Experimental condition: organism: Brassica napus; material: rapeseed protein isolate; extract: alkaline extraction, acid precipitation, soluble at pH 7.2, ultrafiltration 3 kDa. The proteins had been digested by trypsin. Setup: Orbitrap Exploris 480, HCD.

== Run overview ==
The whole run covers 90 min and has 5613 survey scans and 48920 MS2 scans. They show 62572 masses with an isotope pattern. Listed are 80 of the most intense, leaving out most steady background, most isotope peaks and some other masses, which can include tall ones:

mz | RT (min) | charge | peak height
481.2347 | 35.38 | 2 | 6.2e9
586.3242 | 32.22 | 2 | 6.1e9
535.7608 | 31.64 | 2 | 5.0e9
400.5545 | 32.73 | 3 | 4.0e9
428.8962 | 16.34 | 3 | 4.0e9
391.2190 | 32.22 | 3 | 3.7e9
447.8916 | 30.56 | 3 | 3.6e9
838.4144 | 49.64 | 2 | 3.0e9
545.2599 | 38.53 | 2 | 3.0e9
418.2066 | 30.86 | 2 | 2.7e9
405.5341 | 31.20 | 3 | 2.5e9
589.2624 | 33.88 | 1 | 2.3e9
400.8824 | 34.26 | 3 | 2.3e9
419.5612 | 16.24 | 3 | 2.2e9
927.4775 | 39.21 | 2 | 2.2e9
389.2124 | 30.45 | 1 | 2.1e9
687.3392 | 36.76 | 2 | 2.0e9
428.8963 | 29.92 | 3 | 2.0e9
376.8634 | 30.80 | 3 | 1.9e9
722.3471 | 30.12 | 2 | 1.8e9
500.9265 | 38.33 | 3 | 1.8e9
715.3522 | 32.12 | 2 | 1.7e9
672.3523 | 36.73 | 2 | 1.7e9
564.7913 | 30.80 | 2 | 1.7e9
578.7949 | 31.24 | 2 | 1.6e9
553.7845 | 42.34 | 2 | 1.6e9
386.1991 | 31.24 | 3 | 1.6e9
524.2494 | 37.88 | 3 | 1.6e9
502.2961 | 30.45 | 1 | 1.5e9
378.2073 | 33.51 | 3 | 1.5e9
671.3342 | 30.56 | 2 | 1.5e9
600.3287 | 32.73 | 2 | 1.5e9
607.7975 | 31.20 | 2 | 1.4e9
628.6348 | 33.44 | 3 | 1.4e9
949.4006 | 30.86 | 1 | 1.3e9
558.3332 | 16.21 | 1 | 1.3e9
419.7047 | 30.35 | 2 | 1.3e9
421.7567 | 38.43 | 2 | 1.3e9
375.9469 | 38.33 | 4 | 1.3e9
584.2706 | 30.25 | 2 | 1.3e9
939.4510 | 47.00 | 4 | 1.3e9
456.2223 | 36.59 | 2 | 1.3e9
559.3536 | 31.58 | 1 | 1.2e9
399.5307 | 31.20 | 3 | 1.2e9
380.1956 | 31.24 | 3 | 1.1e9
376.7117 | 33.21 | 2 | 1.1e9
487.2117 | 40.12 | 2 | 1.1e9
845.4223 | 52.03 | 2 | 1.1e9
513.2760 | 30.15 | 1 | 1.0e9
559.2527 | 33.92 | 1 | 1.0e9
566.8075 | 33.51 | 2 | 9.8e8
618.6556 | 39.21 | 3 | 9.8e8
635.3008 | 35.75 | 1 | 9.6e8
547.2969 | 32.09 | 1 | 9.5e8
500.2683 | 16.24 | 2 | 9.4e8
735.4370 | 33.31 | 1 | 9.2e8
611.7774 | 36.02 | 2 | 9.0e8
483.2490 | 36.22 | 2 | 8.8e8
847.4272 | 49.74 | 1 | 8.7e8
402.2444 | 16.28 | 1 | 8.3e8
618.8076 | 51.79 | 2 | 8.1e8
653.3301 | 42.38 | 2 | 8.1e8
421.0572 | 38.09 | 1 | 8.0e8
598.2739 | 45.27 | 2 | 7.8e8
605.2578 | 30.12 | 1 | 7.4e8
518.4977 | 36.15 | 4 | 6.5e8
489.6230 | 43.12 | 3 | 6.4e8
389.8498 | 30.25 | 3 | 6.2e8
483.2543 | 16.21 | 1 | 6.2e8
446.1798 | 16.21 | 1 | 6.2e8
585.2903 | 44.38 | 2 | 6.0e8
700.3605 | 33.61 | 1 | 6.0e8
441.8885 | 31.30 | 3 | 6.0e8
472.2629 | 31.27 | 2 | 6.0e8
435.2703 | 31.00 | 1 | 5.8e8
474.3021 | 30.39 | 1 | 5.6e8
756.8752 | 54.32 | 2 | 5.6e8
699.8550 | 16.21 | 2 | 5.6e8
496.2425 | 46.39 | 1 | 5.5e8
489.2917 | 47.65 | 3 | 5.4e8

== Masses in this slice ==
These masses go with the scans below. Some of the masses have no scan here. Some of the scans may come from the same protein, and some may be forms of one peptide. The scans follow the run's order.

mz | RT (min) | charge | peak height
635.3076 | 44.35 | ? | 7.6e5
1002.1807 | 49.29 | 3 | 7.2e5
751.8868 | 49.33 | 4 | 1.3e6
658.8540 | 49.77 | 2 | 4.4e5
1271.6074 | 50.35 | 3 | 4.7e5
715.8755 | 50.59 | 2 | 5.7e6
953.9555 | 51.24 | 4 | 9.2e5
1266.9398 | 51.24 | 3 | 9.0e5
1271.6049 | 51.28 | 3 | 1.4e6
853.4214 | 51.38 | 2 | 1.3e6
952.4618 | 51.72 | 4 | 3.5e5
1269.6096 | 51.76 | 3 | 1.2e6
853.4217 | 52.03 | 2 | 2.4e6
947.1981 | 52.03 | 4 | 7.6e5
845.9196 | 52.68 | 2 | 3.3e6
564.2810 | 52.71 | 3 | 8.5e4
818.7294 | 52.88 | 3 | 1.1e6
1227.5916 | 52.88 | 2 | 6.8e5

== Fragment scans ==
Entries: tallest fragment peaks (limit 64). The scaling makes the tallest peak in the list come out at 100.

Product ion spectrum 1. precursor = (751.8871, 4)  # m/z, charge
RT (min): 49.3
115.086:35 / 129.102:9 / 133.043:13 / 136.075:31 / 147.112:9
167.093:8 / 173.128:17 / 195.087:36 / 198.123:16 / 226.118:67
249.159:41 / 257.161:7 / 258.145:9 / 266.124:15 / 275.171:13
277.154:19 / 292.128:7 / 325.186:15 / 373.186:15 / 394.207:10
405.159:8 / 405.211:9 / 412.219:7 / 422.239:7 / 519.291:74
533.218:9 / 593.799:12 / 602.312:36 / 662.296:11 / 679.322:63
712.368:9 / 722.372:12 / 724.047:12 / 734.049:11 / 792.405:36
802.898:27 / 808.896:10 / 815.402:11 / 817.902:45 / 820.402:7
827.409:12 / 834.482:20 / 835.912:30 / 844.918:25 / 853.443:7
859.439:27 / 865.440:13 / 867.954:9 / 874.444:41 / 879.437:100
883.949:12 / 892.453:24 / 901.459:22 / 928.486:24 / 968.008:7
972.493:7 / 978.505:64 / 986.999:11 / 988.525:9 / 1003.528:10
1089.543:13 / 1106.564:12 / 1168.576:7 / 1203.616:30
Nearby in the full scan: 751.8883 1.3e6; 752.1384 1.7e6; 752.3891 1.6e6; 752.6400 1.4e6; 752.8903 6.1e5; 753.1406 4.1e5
Assigned peaks: y1-H2O at 129.102, imm(C(cam)) at 133.043, imm(Y) at 136.075, y1 at 147.112, internal PQ-CO at 198.123, internal PQ at 226.118, a2 at 249.159, y2-H2O at 257.161, y2-NH3 at 258.145, y2 at 275.171, b2 at 277.154, internal YQ at 292.128, internal NIP at 325.186, internal PFQ at 373.186, internal C(+57.02)PF at 405.159, b3 at 405.211, internal PQVS at 412.219, y3 at 422.239, y4 at 519.291, internal C(+57.02)PFQ at 533.218, y10-NH3^2 at 593.799, y10^2 at 602.312, y5-NH3 at 662.296, y5 at 679.322, y6 at 792.405, b7 at 815.402, b13-H2O^2 at 835.912, b13^2 at 844.918, y7 at 879.437, b14-H2O^2 at 892.453, b14^2 at 901.459, b8 at 928.486, y8 at 978.505, y9-NH3 at 1089.543, y9 at 1106.564, y10 at 1203.616
Match: IYQTATHLPK(+162.05)VC(+57.02)NIPQVSIC(+57.02)PFQK, probability 85%
Protein: a variant or close relative of Napin (NAP1, P17333)

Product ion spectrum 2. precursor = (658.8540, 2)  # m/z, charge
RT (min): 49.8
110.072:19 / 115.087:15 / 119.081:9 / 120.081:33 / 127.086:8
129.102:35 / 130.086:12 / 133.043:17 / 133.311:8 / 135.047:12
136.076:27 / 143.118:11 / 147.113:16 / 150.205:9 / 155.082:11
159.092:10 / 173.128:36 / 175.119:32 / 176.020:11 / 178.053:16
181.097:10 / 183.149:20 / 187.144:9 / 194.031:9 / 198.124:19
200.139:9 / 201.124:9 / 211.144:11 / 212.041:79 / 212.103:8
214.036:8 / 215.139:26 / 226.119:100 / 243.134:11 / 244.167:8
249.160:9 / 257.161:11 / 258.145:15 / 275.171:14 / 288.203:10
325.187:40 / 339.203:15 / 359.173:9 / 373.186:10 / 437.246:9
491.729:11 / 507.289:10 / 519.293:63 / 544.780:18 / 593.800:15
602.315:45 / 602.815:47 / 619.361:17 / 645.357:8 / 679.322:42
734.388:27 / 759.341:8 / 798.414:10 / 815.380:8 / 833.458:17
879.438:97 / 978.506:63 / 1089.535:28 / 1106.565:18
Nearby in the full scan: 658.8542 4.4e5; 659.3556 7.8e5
Compared with scan 1, this peptide measures about 1687.83 Da lighter. Recurring here: that scan's y1, y2, y4, y5, y7, y8, y9 and y10^2.
Assigned peaks: imm(F) at 120.081, y1-H2O at 129.102, y1-NH3 at 130.086, imm(C(cam)) at 133.043, y1 at 147.113, a2 at 183.149, b2 at 211.144, y2-H2O at 257.161, y2-NH3 at 258.145, y2 at 275.171, internal PQV at 325.187, b3 at 339.203, internal PFQ at 373.186, b5-H2O at 507.289, y4 at 519.293, y9-H2O^2 at 544.780, y10-NH3^2 at 593.800, y10^2 at 602.315, y10^2+i at 602.815, y5 at 679.322, b7 at 798.414, y7 at 879.438, y8 at 978.506, y9-NH3 at 1089.535, y9 at 1106.565
Match: IPQVSIC(+57.02)PFQK, probability 99%
Protein: a variant or close relative of Napin (NAP1, P17333)

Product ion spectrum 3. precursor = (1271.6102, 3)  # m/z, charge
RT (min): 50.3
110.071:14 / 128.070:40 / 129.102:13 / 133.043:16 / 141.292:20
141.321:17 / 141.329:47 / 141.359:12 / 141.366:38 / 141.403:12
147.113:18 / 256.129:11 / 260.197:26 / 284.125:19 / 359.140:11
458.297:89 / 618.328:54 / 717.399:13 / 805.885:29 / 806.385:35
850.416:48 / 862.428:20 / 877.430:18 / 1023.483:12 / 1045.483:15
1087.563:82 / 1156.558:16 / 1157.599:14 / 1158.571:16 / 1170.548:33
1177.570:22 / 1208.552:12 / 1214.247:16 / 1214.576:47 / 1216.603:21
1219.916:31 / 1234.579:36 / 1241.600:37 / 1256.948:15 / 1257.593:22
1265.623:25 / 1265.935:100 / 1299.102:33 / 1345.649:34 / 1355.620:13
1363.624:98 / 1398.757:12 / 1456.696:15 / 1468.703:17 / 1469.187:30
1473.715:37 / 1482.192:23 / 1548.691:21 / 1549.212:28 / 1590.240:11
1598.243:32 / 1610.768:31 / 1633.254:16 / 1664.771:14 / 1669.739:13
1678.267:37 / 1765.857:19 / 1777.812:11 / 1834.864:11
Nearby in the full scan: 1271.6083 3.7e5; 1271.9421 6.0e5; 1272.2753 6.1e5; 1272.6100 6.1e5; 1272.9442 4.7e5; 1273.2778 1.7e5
Assigned peaks: imm(H) at 110.071, y1-H2O at 129.102, imm(C(cam)) at 133.043, y1 at 147.113, y2 at 260.197, internal C(+57.02)PT at 359.140, y4 at 458.297, y5 at 618.328, y6 at 717.399, y13^2 at 805.885, y13^2+i at 806.385, b7 at 850.416, y14^2 at 862.428, y7 at 877.430, b17^2 at 1045.483, y9 at 1087.563, b10 at 1157.599, b19^2 at 1170.548, y10 at 1216.603, b20^2 at 1234.579, p-NH3^3 at 1265.935, b21^2 at 1299.102, y11 at 1345.649, b22^2 at 1363.624, b12 at 1398.757, b24^2 at 1468.703, y12 at 1473.715, y24^2 at 1482.192, b26^2 at 1598.243, y13 at 1610.768, b27-NH3^2 at 1669.739, b27^2 at 1678.267, y15-H2O at 1834.864
Match: PQS(+27.99)PQQRPPLLQQC(+57.02)C(+57.02)NELHQEEPLC(+57.02)VC(+57.02)PTLK, probability 55%
Protein: a variant or close relative of Napin (NAP1, P17333), if the peptide is right

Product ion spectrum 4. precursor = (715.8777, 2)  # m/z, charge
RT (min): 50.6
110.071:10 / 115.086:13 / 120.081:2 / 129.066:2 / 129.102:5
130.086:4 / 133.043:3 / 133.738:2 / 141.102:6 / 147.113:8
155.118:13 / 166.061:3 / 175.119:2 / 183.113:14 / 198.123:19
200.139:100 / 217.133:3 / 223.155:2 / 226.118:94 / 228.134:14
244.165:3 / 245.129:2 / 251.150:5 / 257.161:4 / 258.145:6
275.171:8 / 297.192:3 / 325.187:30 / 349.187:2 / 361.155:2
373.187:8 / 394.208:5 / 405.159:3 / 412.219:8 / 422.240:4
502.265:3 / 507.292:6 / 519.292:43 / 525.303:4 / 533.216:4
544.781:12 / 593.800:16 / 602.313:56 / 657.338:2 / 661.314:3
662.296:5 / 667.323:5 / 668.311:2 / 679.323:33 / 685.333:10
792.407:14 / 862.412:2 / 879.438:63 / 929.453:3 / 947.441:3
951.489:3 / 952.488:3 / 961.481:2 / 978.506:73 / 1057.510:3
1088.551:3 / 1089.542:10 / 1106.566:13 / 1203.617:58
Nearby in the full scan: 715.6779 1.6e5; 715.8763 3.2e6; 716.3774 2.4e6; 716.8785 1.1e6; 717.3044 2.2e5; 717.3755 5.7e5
Against scan 2, this peptide measures about 114.05 Da heavier. The peaks in common include that scan's y1, y2, y4, y5, y7, y8, y9 and y10^2. Shifted by that mass: that scan's b2 to 325.187 (b3 here).
Assigned peaks: imm(F) at 120.081, y1-H2O at 129.102, y1-NH3 at 130.086, imm(C(cam)) at 133.043, y1 at 147.113, internal PQ-CO at 198.123, a2 at 200.139, internal PF-CO at 217.133, internal PQ at 226.118, b2 at 228.134, internal PF at 245.129, y2-H2O at 257.161, y2-NH3 at 258.145, y2 at 275.171, a3 at 297.192, b3 at 325.187, internal SIC(+57.02) at 361.155, internal PFQ at 373.187, internal C(+57.02)PF at 405.159, internal PQVS at 412.219, y3 at 422.240, y4-NH3 at 502.265, y4 at 519.292, internal PQVSI at 525.303, internal C(+57.02)PFQ at 533.216, y9-H2O^2 at 544.781, y10-NH3^2 at 593.800, y10^2 at 602.313, y5-NH3 at 662.296, y5 at 679.323, internal PQVSIC(+57.02) at 685.333, y6 at 792.407, y7-NH3 at 862.412, y7 at 879.438, y8-NH3 at 961.481, y8 at 978.506, y9-H2O at 1088.551, y9-NH3 at 1089.542, y9 at 1106.566, y10 at 1203.617
Match: NIPQVSIC(+57.02)PFQK, probability 99%
Protein: a variant or close relative of Napin (NAP1, P17333)

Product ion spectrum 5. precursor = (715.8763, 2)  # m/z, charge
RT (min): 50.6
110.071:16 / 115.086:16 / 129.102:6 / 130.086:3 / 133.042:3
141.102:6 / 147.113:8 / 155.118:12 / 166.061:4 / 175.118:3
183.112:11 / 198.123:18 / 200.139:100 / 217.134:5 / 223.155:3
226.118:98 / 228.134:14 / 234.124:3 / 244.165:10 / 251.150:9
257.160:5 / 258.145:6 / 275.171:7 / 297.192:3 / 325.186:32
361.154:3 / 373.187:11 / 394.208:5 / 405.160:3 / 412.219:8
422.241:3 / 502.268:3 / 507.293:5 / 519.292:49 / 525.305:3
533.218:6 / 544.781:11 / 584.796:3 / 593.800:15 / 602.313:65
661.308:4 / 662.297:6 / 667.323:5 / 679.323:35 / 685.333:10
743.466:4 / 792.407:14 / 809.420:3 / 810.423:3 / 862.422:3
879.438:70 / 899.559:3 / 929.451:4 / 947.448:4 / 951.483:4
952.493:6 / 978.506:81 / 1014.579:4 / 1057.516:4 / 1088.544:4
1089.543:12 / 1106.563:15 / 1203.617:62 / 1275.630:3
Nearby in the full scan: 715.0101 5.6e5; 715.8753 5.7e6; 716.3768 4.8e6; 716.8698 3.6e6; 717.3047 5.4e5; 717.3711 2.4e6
The same precursor as scan 4 and at about the same time. Shared peaks include that scan's y4, y5, y6, y7, y8, y9, y10 and y10^2.
Assigned peaks: y1-H2O at 129.102, y1-NH3 at 130.086, imm(C(cam)) at 133.042, y1 at 147.113, internal PQ-CO at 198.123, a2 at 200.139, internal PQ at 226.118, b2 at 228.134, y2-H2O at 257.160, y2-NH3 at 258.145, y2 at 275.171, a3 at 297.192, b3 at 325.186, internal SIC(+57.02) at 361.154, internal PFQ at 373.187, internal C(+57.02)PF at 405.160, internal PQVS at 412.219, y3 at 422.241, y4-NH3 at 502.268, y4 at 519.292, internal PQVSI at 525.305, internal C(+57.02)PFQ at 533.218, y9-H2O^2 at 544.781, y10-NH3^2 at 593.800, y10^2 at 602.313, y5-NH3 at 662.297, y5 at 679.323, internal PQVSIC(+57.02) at 685.333, y6 at 792.407, y7 at 879.438, y8 at 978.506, y9-H2O at 1088.544, y9-NH3 at 1089.543, y9 at 1106.563, y10 at 1203.617
Match: NIPQVSIC(+57.02)PFQK, probability 99%
Protein: a variant or close relative of Napin (NAP1, P17333)

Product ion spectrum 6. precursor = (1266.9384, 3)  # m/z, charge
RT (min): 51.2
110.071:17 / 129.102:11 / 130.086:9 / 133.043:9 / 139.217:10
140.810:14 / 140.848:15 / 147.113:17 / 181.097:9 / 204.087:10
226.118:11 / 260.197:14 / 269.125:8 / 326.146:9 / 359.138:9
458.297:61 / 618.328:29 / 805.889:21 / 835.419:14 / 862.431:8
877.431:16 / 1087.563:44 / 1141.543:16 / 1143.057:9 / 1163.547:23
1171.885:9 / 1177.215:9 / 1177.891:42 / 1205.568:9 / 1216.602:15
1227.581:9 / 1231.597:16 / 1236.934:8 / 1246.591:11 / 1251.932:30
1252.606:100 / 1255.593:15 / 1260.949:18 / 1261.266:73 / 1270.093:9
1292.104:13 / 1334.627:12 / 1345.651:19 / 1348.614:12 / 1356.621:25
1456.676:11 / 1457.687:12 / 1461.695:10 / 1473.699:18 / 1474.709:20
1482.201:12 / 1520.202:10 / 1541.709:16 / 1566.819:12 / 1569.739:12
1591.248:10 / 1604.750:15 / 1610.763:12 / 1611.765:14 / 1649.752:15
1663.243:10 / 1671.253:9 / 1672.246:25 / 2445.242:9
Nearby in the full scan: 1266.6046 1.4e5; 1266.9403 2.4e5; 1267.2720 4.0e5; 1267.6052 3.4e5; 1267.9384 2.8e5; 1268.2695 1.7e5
Assigned peaks: imm(H) at 110.071, y1-H2O at 129.102, y1-NH3 at 130.086, imm(C(cam)) at 133.043, y1 at 147.113, b2 at 226.118, y2 at 260.197, internal C(+57.02)PT at 359.138, y4 at 458.297, y5 at 618.328, y13^2 at 805.889, y14^2 at 862.431, y7 at 877.431, y9 at 1087.563, b19^2 at 1163.547, y10 at 1216.602, b20^2 at 1227.581, p-H2O^3 at 1260.949, p-NH3^3 at 1261.266, b21^2 at 1292.104, y11 at 1345.651, b22^2 at 1356.621, y12-NH3 at 1456.676, y12-NH3+i at 1457.687, b24^2 at 1461.695, y12 at 1473.699, y12+i at 1474.709, y24^2 at 1482.201, b25^2 at 1541.709, b26^2 at 1591.248, y13 at 1610.763, y13+i at 1611.765, b27^2 at 1671.253
Match: PQSPQQR(+14.02)PPLLQQC(+57.02)C(+57.02)NELHQEEPLC(+57.02)VC(+57.02)PTLK, probability 35%
Protein: a variant or close relative of Napin (NAP1, P17333), if the peptide is right

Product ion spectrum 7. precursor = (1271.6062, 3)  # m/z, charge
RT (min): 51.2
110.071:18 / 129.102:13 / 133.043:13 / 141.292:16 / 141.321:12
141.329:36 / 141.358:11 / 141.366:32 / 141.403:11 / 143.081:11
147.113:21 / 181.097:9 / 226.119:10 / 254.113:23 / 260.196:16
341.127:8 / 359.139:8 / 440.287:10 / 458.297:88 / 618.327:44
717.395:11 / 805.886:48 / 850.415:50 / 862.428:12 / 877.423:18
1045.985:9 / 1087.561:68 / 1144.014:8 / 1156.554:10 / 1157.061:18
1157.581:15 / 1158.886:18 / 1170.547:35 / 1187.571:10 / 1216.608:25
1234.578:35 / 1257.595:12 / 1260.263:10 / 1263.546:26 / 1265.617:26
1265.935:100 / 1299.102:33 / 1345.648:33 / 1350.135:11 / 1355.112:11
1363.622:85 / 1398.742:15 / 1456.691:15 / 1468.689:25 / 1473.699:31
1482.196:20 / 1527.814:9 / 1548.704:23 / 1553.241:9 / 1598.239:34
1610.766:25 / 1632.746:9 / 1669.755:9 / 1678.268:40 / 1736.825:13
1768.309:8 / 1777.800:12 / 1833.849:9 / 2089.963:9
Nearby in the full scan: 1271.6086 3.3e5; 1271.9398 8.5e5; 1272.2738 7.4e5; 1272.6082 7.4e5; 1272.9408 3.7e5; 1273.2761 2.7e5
Assigned peaks: imm(H) at 110.071, y1-H2O at 129.102, imm(C(cam)) at 133.043, y1 at 147.113, b2 at 226.119, y2 at 260.196, internal C(+57.02)PT-H2O at 341.127, internal C(+57.02)PT at 359.139, y4-H2O at 440.287, y4 at 458.297, y5 at 618.327, y6 at 717.395, y13^2 at 805.886, b7 at 850.415, y14^2 at 862.428, y7 at 877.423, y9 at 1087.561, b19^2 at 1170.547, y10 at 1216.608, b20^2 at 1234.578, y20-NH3^2 at 1263.546, p-NH3^3 at 1265.935, b21^2 at 1299.102, y11 at 1345.648, b22-NH3^2 at 1355.112, b22^2 at 1363.622, b12 at 1398.742, y12-NH3 at 1456.691, b24^2 at 1468.689, y12 at 1473.699, y24^2 at 1482.196, b25^2 at 1548.704, b26^2 at 1598.239, y13 at 1610.766, b27-NH3^2 at 1669.755, b27^2 at 1678.268, y28^2 at 1736.825, b29-H2O^2 at 1768.309, b30^2 at 1833.849, b17 at 2089.963
Match: PQS(+27.99)PQQRPPLLQQC(+57.02)C(+57.02)NELHQEEPLC(+57.02)VC(+57.02)PTLK, probability 55%; alternatively (+27.99)-PQSPQQRPPLLQQC(+57.02)C(+57.02)NELHQEEPLC(+57.02)VC(+57.02)PTLK, probability 10%
Same sequence; the site is what is uncertain.
Protein: a variant or close relative of Napin (NAP1, P17333), if the peptide is right

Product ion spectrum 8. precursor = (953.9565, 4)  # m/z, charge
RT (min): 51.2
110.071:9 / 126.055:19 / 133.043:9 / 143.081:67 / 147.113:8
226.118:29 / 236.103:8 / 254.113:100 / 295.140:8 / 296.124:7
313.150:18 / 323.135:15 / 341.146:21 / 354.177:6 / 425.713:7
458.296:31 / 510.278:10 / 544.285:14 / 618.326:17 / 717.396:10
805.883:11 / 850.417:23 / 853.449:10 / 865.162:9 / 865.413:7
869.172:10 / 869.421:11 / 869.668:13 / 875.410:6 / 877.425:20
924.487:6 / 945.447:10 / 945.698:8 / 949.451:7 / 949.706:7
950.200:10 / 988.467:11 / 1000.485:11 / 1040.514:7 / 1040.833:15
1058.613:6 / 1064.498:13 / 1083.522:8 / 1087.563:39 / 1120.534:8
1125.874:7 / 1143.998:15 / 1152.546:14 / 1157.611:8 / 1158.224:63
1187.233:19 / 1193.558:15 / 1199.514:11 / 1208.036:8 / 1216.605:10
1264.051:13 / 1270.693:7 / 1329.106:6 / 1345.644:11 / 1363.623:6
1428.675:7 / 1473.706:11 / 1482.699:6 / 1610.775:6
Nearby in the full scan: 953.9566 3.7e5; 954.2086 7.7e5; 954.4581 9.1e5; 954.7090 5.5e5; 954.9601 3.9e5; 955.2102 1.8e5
Assigned peaks: imm(H) at 110.071, b1 at 126.055, imm(C(cam)) at 133.043, y1 at 147.113, a2 at 226.118, b2-H2O at 236.103, b2 at 254.113, a3 at 313.150, b3-H2O at 323.135, b3 at 341.146, internal PQQ at 354.177, b7^2 at 425.713, y4 at 458.296, internal PQQR at 510.278, y9^2 at 544.285, y5 at 618.326, y6 at 717.396, y13^2 at 805.883, b7 at 850.417, y7 at 877.425, p-H2O^4 at 949.451, p-NH3^4 at 949.706, y24^3 at 988.467, y9 at 1087.563, y27^3 at 1125.874, y18^2 at 1143.998, b10 at 1157.611, y28^3 at 1158.224, y29^3 at 1187.233, y19-NH3^2 at 1199.514, y19^2 at 1208.036, y10 at 1216.605, b11 at 1270.693, y11 at 1345.644, b22^2 at 1363.623, y12 at 1473.706, y13 at 1610.775
Match: (+27.99)-PQSPQQRPPLLQQC(+57.02)C(+57.02)NELHQEEPLC(+57.02)VC(+57.02)PTLK, probability 65%; alternatively PQS(+27.99)PQQRPPLLQQC(+57.02)C(+57.02)NELHQEEPLC(+57.02)VC(+57.02)PTLK, probability 10%
Same sequence; the site is what is uncertain.
Protein: a variant or close relative of Napin (NAP1, P17333), if the peptide is right

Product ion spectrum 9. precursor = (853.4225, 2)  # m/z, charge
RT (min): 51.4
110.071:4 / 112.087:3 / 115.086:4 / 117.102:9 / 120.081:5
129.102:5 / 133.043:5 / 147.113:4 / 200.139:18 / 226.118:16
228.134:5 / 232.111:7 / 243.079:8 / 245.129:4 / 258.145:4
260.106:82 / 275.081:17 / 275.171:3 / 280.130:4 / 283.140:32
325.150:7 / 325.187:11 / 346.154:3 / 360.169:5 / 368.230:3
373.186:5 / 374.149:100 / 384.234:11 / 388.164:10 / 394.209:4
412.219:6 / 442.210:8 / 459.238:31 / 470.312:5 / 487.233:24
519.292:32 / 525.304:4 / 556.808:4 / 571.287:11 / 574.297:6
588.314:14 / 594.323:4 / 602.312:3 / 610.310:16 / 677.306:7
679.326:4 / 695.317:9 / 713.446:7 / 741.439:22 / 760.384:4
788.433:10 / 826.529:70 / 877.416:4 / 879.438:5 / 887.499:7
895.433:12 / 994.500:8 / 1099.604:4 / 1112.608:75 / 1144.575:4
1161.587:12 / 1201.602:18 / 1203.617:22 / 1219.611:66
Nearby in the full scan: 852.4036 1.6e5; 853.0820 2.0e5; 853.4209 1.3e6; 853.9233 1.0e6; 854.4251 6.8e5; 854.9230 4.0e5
Assigned peaks: no assignments
Match: no confident match

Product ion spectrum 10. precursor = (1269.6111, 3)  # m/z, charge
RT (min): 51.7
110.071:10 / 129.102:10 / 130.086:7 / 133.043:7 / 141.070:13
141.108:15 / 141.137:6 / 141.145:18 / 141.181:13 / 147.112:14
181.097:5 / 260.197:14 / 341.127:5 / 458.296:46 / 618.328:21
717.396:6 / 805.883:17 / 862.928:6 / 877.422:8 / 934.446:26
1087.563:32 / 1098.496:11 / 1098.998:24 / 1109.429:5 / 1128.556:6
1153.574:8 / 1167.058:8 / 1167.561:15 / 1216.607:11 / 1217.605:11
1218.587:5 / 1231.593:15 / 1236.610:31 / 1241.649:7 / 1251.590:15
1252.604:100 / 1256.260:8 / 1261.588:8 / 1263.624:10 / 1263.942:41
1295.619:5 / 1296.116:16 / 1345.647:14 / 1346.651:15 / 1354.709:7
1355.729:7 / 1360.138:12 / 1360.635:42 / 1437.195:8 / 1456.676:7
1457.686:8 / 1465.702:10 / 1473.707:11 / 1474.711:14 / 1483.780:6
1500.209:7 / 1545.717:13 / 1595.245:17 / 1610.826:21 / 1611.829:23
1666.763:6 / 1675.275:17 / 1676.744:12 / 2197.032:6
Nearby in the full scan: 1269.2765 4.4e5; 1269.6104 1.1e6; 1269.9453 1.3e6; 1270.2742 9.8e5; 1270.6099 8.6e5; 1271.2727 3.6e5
Assigned peaks: imm(H) at 110.071, y1-H2O at 129.102, y1-NH3 at 130.086, imm(C(cam)) at 133.043, y1 at 147.112, y2 at 260.197, y4 at 458.296, y5 at 618.328, y6 at 717.396, y13^2 at 805.883, y7 at 877.422, y9 at 1087.563, b18^2 at 1098.998, b19^2 at 1167.561, y10 at 1216.607, y10+i at 1217.605, b20^2 at 1231.593, p-NH3^3 at 1263.942, b21^2 at 1296.116, y11 at 1345.647, y11+i at 1346.651, b22^2 at 1360.635, y12-NH3 at 1456.676, y12-NH3+i at 1457.686, b24^2 at 1465.702, y12 at 1473.707, y12+i at 1474.711, b25^2 at 1545.717, b26^2 at 1595.245, b27-NH3^2 at 1666.763, b27^2 at 1675.275, b18 at 2197.032
Match: PQSPQQRPPLLQQC(+57.02)C(+57.02)NELHQEEPLC(+57.02)VC(+57.02)PTLK with a sodium ion in place of a proton (+21.982 Da) (unlocalised), probability 40%
Protein: a variant or close relative of Napin (NAP1, P17333), if the peptide is right

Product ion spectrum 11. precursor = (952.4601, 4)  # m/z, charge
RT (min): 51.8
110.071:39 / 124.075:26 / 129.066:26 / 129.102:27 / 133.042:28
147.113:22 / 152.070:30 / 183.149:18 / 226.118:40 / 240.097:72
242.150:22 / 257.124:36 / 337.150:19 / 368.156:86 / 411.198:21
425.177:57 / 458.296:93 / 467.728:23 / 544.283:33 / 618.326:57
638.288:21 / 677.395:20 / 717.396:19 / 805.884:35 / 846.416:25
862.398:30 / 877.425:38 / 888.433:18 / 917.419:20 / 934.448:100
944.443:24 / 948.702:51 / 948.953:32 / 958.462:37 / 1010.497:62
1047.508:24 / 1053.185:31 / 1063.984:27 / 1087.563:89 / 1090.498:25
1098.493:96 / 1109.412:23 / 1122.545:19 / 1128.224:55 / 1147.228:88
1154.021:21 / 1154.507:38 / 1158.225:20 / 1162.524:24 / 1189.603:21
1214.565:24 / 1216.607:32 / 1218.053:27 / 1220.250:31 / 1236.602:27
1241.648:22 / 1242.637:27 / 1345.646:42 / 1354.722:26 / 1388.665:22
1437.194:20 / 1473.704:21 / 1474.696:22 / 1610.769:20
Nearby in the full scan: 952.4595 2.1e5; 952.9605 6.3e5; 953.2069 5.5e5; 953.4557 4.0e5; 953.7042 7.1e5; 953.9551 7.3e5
Assigned peaks: no assignments
Match: no confident match

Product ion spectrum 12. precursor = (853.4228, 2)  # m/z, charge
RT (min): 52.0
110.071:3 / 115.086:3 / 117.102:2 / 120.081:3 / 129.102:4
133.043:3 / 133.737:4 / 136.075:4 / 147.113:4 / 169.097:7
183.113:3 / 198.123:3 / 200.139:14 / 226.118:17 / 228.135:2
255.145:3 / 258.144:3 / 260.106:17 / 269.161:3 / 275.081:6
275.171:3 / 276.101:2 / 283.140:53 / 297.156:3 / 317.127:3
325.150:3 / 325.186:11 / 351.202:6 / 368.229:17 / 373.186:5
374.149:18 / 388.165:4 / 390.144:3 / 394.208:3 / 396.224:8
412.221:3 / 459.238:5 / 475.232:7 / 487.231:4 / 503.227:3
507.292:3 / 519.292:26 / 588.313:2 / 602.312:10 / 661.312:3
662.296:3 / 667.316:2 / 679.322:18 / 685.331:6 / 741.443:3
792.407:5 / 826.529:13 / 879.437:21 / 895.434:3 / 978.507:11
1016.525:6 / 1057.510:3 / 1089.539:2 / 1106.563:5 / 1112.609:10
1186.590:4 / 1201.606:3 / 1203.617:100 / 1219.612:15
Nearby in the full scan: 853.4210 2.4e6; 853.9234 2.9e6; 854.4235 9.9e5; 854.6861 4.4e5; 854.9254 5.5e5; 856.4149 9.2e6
Assigned peaks: no assignments
Match: no peptide assigned

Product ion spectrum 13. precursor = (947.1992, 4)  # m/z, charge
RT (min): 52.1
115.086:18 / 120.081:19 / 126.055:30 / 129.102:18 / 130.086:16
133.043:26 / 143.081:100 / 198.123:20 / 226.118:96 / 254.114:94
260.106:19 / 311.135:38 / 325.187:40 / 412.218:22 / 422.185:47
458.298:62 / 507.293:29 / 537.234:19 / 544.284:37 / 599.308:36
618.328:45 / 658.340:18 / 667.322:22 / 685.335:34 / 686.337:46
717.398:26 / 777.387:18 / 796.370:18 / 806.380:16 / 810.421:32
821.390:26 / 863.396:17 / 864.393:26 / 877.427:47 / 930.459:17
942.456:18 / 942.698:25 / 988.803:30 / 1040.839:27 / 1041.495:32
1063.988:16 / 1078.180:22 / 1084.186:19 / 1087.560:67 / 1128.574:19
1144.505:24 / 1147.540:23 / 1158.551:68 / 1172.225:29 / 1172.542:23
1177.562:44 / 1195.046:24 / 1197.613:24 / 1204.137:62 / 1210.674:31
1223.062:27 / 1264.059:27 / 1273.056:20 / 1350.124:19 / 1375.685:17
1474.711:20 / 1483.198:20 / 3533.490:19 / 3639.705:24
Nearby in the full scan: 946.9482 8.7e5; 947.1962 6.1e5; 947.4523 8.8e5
Assigned peaks: y1-H2O at 129.102, y1-NH3 at 130.086, imm(C(cam)) at 133.043, a2 at 198.123, b2 at 226.118, y4 at 458.298, y9^2 at 544.284, y5 at 618.328, y6 at 717.398, y13^2 at 806.380, y7 at 877.427, p-H2O^4 at 942.698, y24^3 at 988.803, y25^3 at 1040.839, y9 at 1087.560, y18^2 at 1144.505, b19-H2O^2 at 1147.540, y28^3 at 1158.551, y20-NH3^2 at 1264.059, b22^2 at 1350.124, y12 at 1474.711, b30 at 3639.705
Match: PQSPQQRPPLLQQC(+57.02)C(+57.02)NELHQ(+0.98)EEPLC(+57.02)VC(+57.02)PTLK, probability 70%; alternatively PQSPQ(+0.98)QRPPLLQQC(+57.02)C(+57.02)NELHQEEPLC(+57.02)VC(+57.02)PTLK, probability 5%
Same sequence; the site is what is uncertain.
Protein: a variant or close relative of Napin (NAP1, P17333), if the peptide is right

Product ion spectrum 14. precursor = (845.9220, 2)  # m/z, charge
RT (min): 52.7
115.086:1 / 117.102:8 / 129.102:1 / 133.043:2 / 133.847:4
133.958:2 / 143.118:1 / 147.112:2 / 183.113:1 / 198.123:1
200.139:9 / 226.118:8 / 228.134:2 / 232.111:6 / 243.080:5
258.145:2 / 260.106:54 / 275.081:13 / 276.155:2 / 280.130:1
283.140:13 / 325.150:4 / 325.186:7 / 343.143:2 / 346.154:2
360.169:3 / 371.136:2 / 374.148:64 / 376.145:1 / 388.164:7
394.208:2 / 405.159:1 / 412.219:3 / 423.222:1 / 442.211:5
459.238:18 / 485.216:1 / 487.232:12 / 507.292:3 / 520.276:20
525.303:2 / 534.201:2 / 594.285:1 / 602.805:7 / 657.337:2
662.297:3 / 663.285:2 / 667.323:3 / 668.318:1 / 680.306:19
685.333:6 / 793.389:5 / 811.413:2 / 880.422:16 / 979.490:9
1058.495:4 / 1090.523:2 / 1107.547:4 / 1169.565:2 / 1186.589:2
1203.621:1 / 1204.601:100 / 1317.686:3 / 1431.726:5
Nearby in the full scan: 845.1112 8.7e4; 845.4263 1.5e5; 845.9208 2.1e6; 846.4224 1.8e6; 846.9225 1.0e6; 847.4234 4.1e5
Assigned peaks: y1-H2O at 129.102, imm(C(cam)) at 133.043, y1 at 147.112, internal PQ-CO at 198.123, internal NI-CO at 200.139, internal PQ at 226.118, internal NI at 228.134, a2 at 232.111, y2-H2O at 258.145, b2 at 260.106, internal C(+57.02)N at 275.081, y2 at 276.155, internal NIP at 325.186, a3 at 346.154, b3 at 374.148, internal C(+57.02)NI at 388.164, internal C(+57.02)PF at 405.159, internal PQVS at 412.219, y3 at 423.222, a4 at 459.238, internal C(+57.02)NIP at 485.216, b4 at 487.232, y4 at 520.276, internal PQVSI at 525.303, internal C(+57.02)PFQ(+0.98) at 534.201, y10-NH3^2 at 594.285, y10^2 at 602.805, y5-NH3 at 663.285, y5 at 680.306, internal PQVSIC(+57.02) at 685.333, y6 at 793.389, b7 at 811.413, y7 at 880.422, y8 at 979.490, y9-NH3 at 1090.523, y9 at 1107.547, y10-H2O at 1186.589, y10 at 1204.601, y11 at 1317.686, y12 at 1431.726
Match: VC(+57.02)NIPQVSIC(+57.02)PFQ(+0.98)K, probability 99%
Protein: a variant or close relative of Napin (NAP1, P17333)

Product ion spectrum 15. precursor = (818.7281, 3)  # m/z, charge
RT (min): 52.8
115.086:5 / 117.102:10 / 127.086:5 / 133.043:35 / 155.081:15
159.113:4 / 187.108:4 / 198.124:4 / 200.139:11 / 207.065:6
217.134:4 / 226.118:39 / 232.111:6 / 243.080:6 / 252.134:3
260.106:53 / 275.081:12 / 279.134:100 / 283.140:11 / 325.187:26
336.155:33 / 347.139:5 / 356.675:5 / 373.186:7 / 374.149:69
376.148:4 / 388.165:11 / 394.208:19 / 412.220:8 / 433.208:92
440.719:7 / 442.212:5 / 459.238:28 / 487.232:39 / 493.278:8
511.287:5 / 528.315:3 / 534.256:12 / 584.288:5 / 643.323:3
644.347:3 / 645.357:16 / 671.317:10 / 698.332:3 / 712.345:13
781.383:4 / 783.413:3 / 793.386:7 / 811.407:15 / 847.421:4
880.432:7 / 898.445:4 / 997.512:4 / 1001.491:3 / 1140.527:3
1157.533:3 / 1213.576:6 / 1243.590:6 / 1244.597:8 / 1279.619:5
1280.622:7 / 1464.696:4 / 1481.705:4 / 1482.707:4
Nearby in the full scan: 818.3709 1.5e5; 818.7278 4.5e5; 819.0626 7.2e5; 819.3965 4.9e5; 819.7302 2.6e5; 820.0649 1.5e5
Assigned peaks: internal PG-CO at 127.086, imm(C(cam)) at 133.043, internal PG at 155.081, internal VS-CO at 159.113, internal VS at 187.108, internal PQ-CO at 198.124, internal PQ at 226.118, a2 at 232.111, internal PGP at 252.134, b2 at 260.106, internal C(+57.02)N at 275.081, y2 at 279.134, internal NIP at 325.187, y3 at 336.155, internal SVC(+57.02) at 347.139, internal PFQ at 373.186, b3 at 374.149, internal C(+57.02)NI at 388.165, internal PQVS at 412.220, y4 at 433.208, a4 at 459.238, b4 at 487.232, internal PQVSV at 511.287, y5 at 534.256, b5 at 584.288, internal PQVSVC(+57.02) at 671.317, b6 at 712.345, a7 at 783.413, b7 at 811.407, b8-H2O at 880.432, b8 at 898.445, b9 at 997.512, b10 at 1157.533, y10-H2O at 1279.619, y10-H2O+i at 1280.622
Match: VC(+57.02)NIPQVSVC(+57.02)PFQK(+162.05)TTPGPY, probability 90%
Protein: a variant or close relative of Napin (NAP1, P17333)

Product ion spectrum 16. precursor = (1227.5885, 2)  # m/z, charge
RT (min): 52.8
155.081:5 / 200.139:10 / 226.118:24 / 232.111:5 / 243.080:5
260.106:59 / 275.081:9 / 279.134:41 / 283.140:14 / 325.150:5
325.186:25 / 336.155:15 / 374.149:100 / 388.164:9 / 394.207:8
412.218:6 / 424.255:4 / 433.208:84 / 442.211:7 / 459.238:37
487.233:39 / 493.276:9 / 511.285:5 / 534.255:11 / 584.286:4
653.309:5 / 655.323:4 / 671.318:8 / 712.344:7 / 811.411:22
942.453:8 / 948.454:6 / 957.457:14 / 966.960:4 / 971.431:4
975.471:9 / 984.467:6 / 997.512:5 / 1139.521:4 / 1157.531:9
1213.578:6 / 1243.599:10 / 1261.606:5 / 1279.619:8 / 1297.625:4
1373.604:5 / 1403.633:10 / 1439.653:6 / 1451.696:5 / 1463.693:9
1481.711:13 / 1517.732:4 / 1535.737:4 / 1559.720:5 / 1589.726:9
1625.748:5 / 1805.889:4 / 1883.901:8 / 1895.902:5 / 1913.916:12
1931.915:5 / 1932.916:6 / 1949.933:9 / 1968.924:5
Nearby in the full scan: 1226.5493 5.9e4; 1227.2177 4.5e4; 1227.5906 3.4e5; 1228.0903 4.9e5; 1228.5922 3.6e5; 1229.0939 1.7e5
The same neutral mass as scan 15, in a different charge state and at about the same time. The peaks in common include scan 15's b5, b6, b7, b9, y2, y3, y4 and y5.
Assigned peaks: internal PG at 155.081, internal PQ at 226.118, a2 at 232.111, b2 at 260.106, internal C(+57.02)N at 275.081, y2 at 279.134, internal NIP at 325.186, y3 at 336.155, b3 at 374.149, internal C(+57.02)NI at 388.164, internal PQVS at 412.218, y4 at 433.208, a4 at 459.238, b4 at 487.233, internal PQVSV at 511.285, y5 at 534.255, b5 at 584.286, internal PQVSVC(+57.02) at 671.318, b6 at 712.344, b7 at 811.411, y16-H2O^2 at 975.471, y16^2 at 984.467, b9 at 997.512, y10-H2O at 1279.619, y10 at 1297.625, y11-H2O at 1439.653, y13-H2O at 1625.748, y16-H2O at 1949.933
Match: VC(+57.02)NIPQVSVC(+57.02)PFQK(+162.05)TTPGPY, probability 90%
Protein: a variant or close relative of Napin (NAP1, P17333)

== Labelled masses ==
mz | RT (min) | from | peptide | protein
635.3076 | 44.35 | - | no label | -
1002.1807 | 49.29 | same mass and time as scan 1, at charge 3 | IYQTATHLPK(+162.05)VC(+57.02)NIPQVSIC(+57.02)PFQK | a variant or close relative of NAP1
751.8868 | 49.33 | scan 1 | IYQTATHLPK(+162.05)VC(+57.02)NIPQVSIC(+57.02)PFQK | a variant or close relative of NAP1
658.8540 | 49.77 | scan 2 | IPQVSIC(+57.02)PFQK | a variant or close relative of NAP1
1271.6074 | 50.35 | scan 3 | PQS(+27.99)PQQRPPLLQQC(+57.02)C(+57.02)NELHQEEPLC(+57.02)VC(+57.02)PTLK (uncertain) | a variant or close relative of NAP1, if the peptide is right
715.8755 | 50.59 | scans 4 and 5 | NIPQVSIC(+57.02)PFQK | a variant or close relative of NAP1
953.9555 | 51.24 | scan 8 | (+27.99)-PQSPQQRPPLLQQC(+57.02)C(+57.02)NELHQEEPLC(+57.02)VC(+57.02)PTLK (uncertain) | a variant or close relative of NAP1, if the peptide is right
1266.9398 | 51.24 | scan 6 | PQSPQQR(+14.02)PPLLQQC(+57.02)C(+57.02)NELHQEEPLC(+57.02)VC(+57.02)PTLK (only a guess) | a variant or close relative of NAP1, if the peptide is right
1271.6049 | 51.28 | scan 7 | PQS(+27.99)PQQRPPLLQQC(+57.02)C(+57.02)NELHQEEPLC(+57.02)VC(+57.02)PTLK (uncertain) | a variant or close relative of NAP1, if the peptide is right
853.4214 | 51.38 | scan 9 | no label | -
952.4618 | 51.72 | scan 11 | no label | -
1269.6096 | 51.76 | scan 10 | PQSPQQRPPLLQQC(+57.02)C(+57.02)NELHQEEPLC(+57.02)VC(+57.02)PTLK with a sodium ion in place of a proton (+21.982 Da) (unlocalised) (only a guess) | a variant or close relative of NAP1, if the peptide is right
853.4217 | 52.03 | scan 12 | no label | -
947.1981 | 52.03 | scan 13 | PQSPQQRPPLLQQC(+57.02)C(+57.02)NELHQ(+0.98)EEPLC(+57.02)VC(+57.02)PTLK (uncertain) | a variant or close relative of NAP1, if the peptide is right
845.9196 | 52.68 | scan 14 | VC(+57.02)NIPQVSIC(+57.02)PFQ(+0.98)K | a variant or close relative of NAP1
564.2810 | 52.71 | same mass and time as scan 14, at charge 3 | VC(+57.02)NIPQVSIC(+57.02)PFQ(+0.98)K | a variant or close relative of NAP1
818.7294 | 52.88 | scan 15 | VC(+57.02)NIPQVSVC(+57.02)PFQK(+162.05)TTPGPY | a variant or close relative of NAP1
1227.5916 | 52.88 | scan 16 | VC(+57.02)NIPQVSVC(+57.02)PFQK(+162.05)TTPGPY | a variant or close relative of NAP1

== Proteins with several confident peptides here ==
- Scans 1, 2, 4, 5, 14, 15 and 16: 5 peptides of Napin (NAP1, P17333) or of its close relatives. Scans 3, 6, 7, 8, 10 and 13 may belong here too.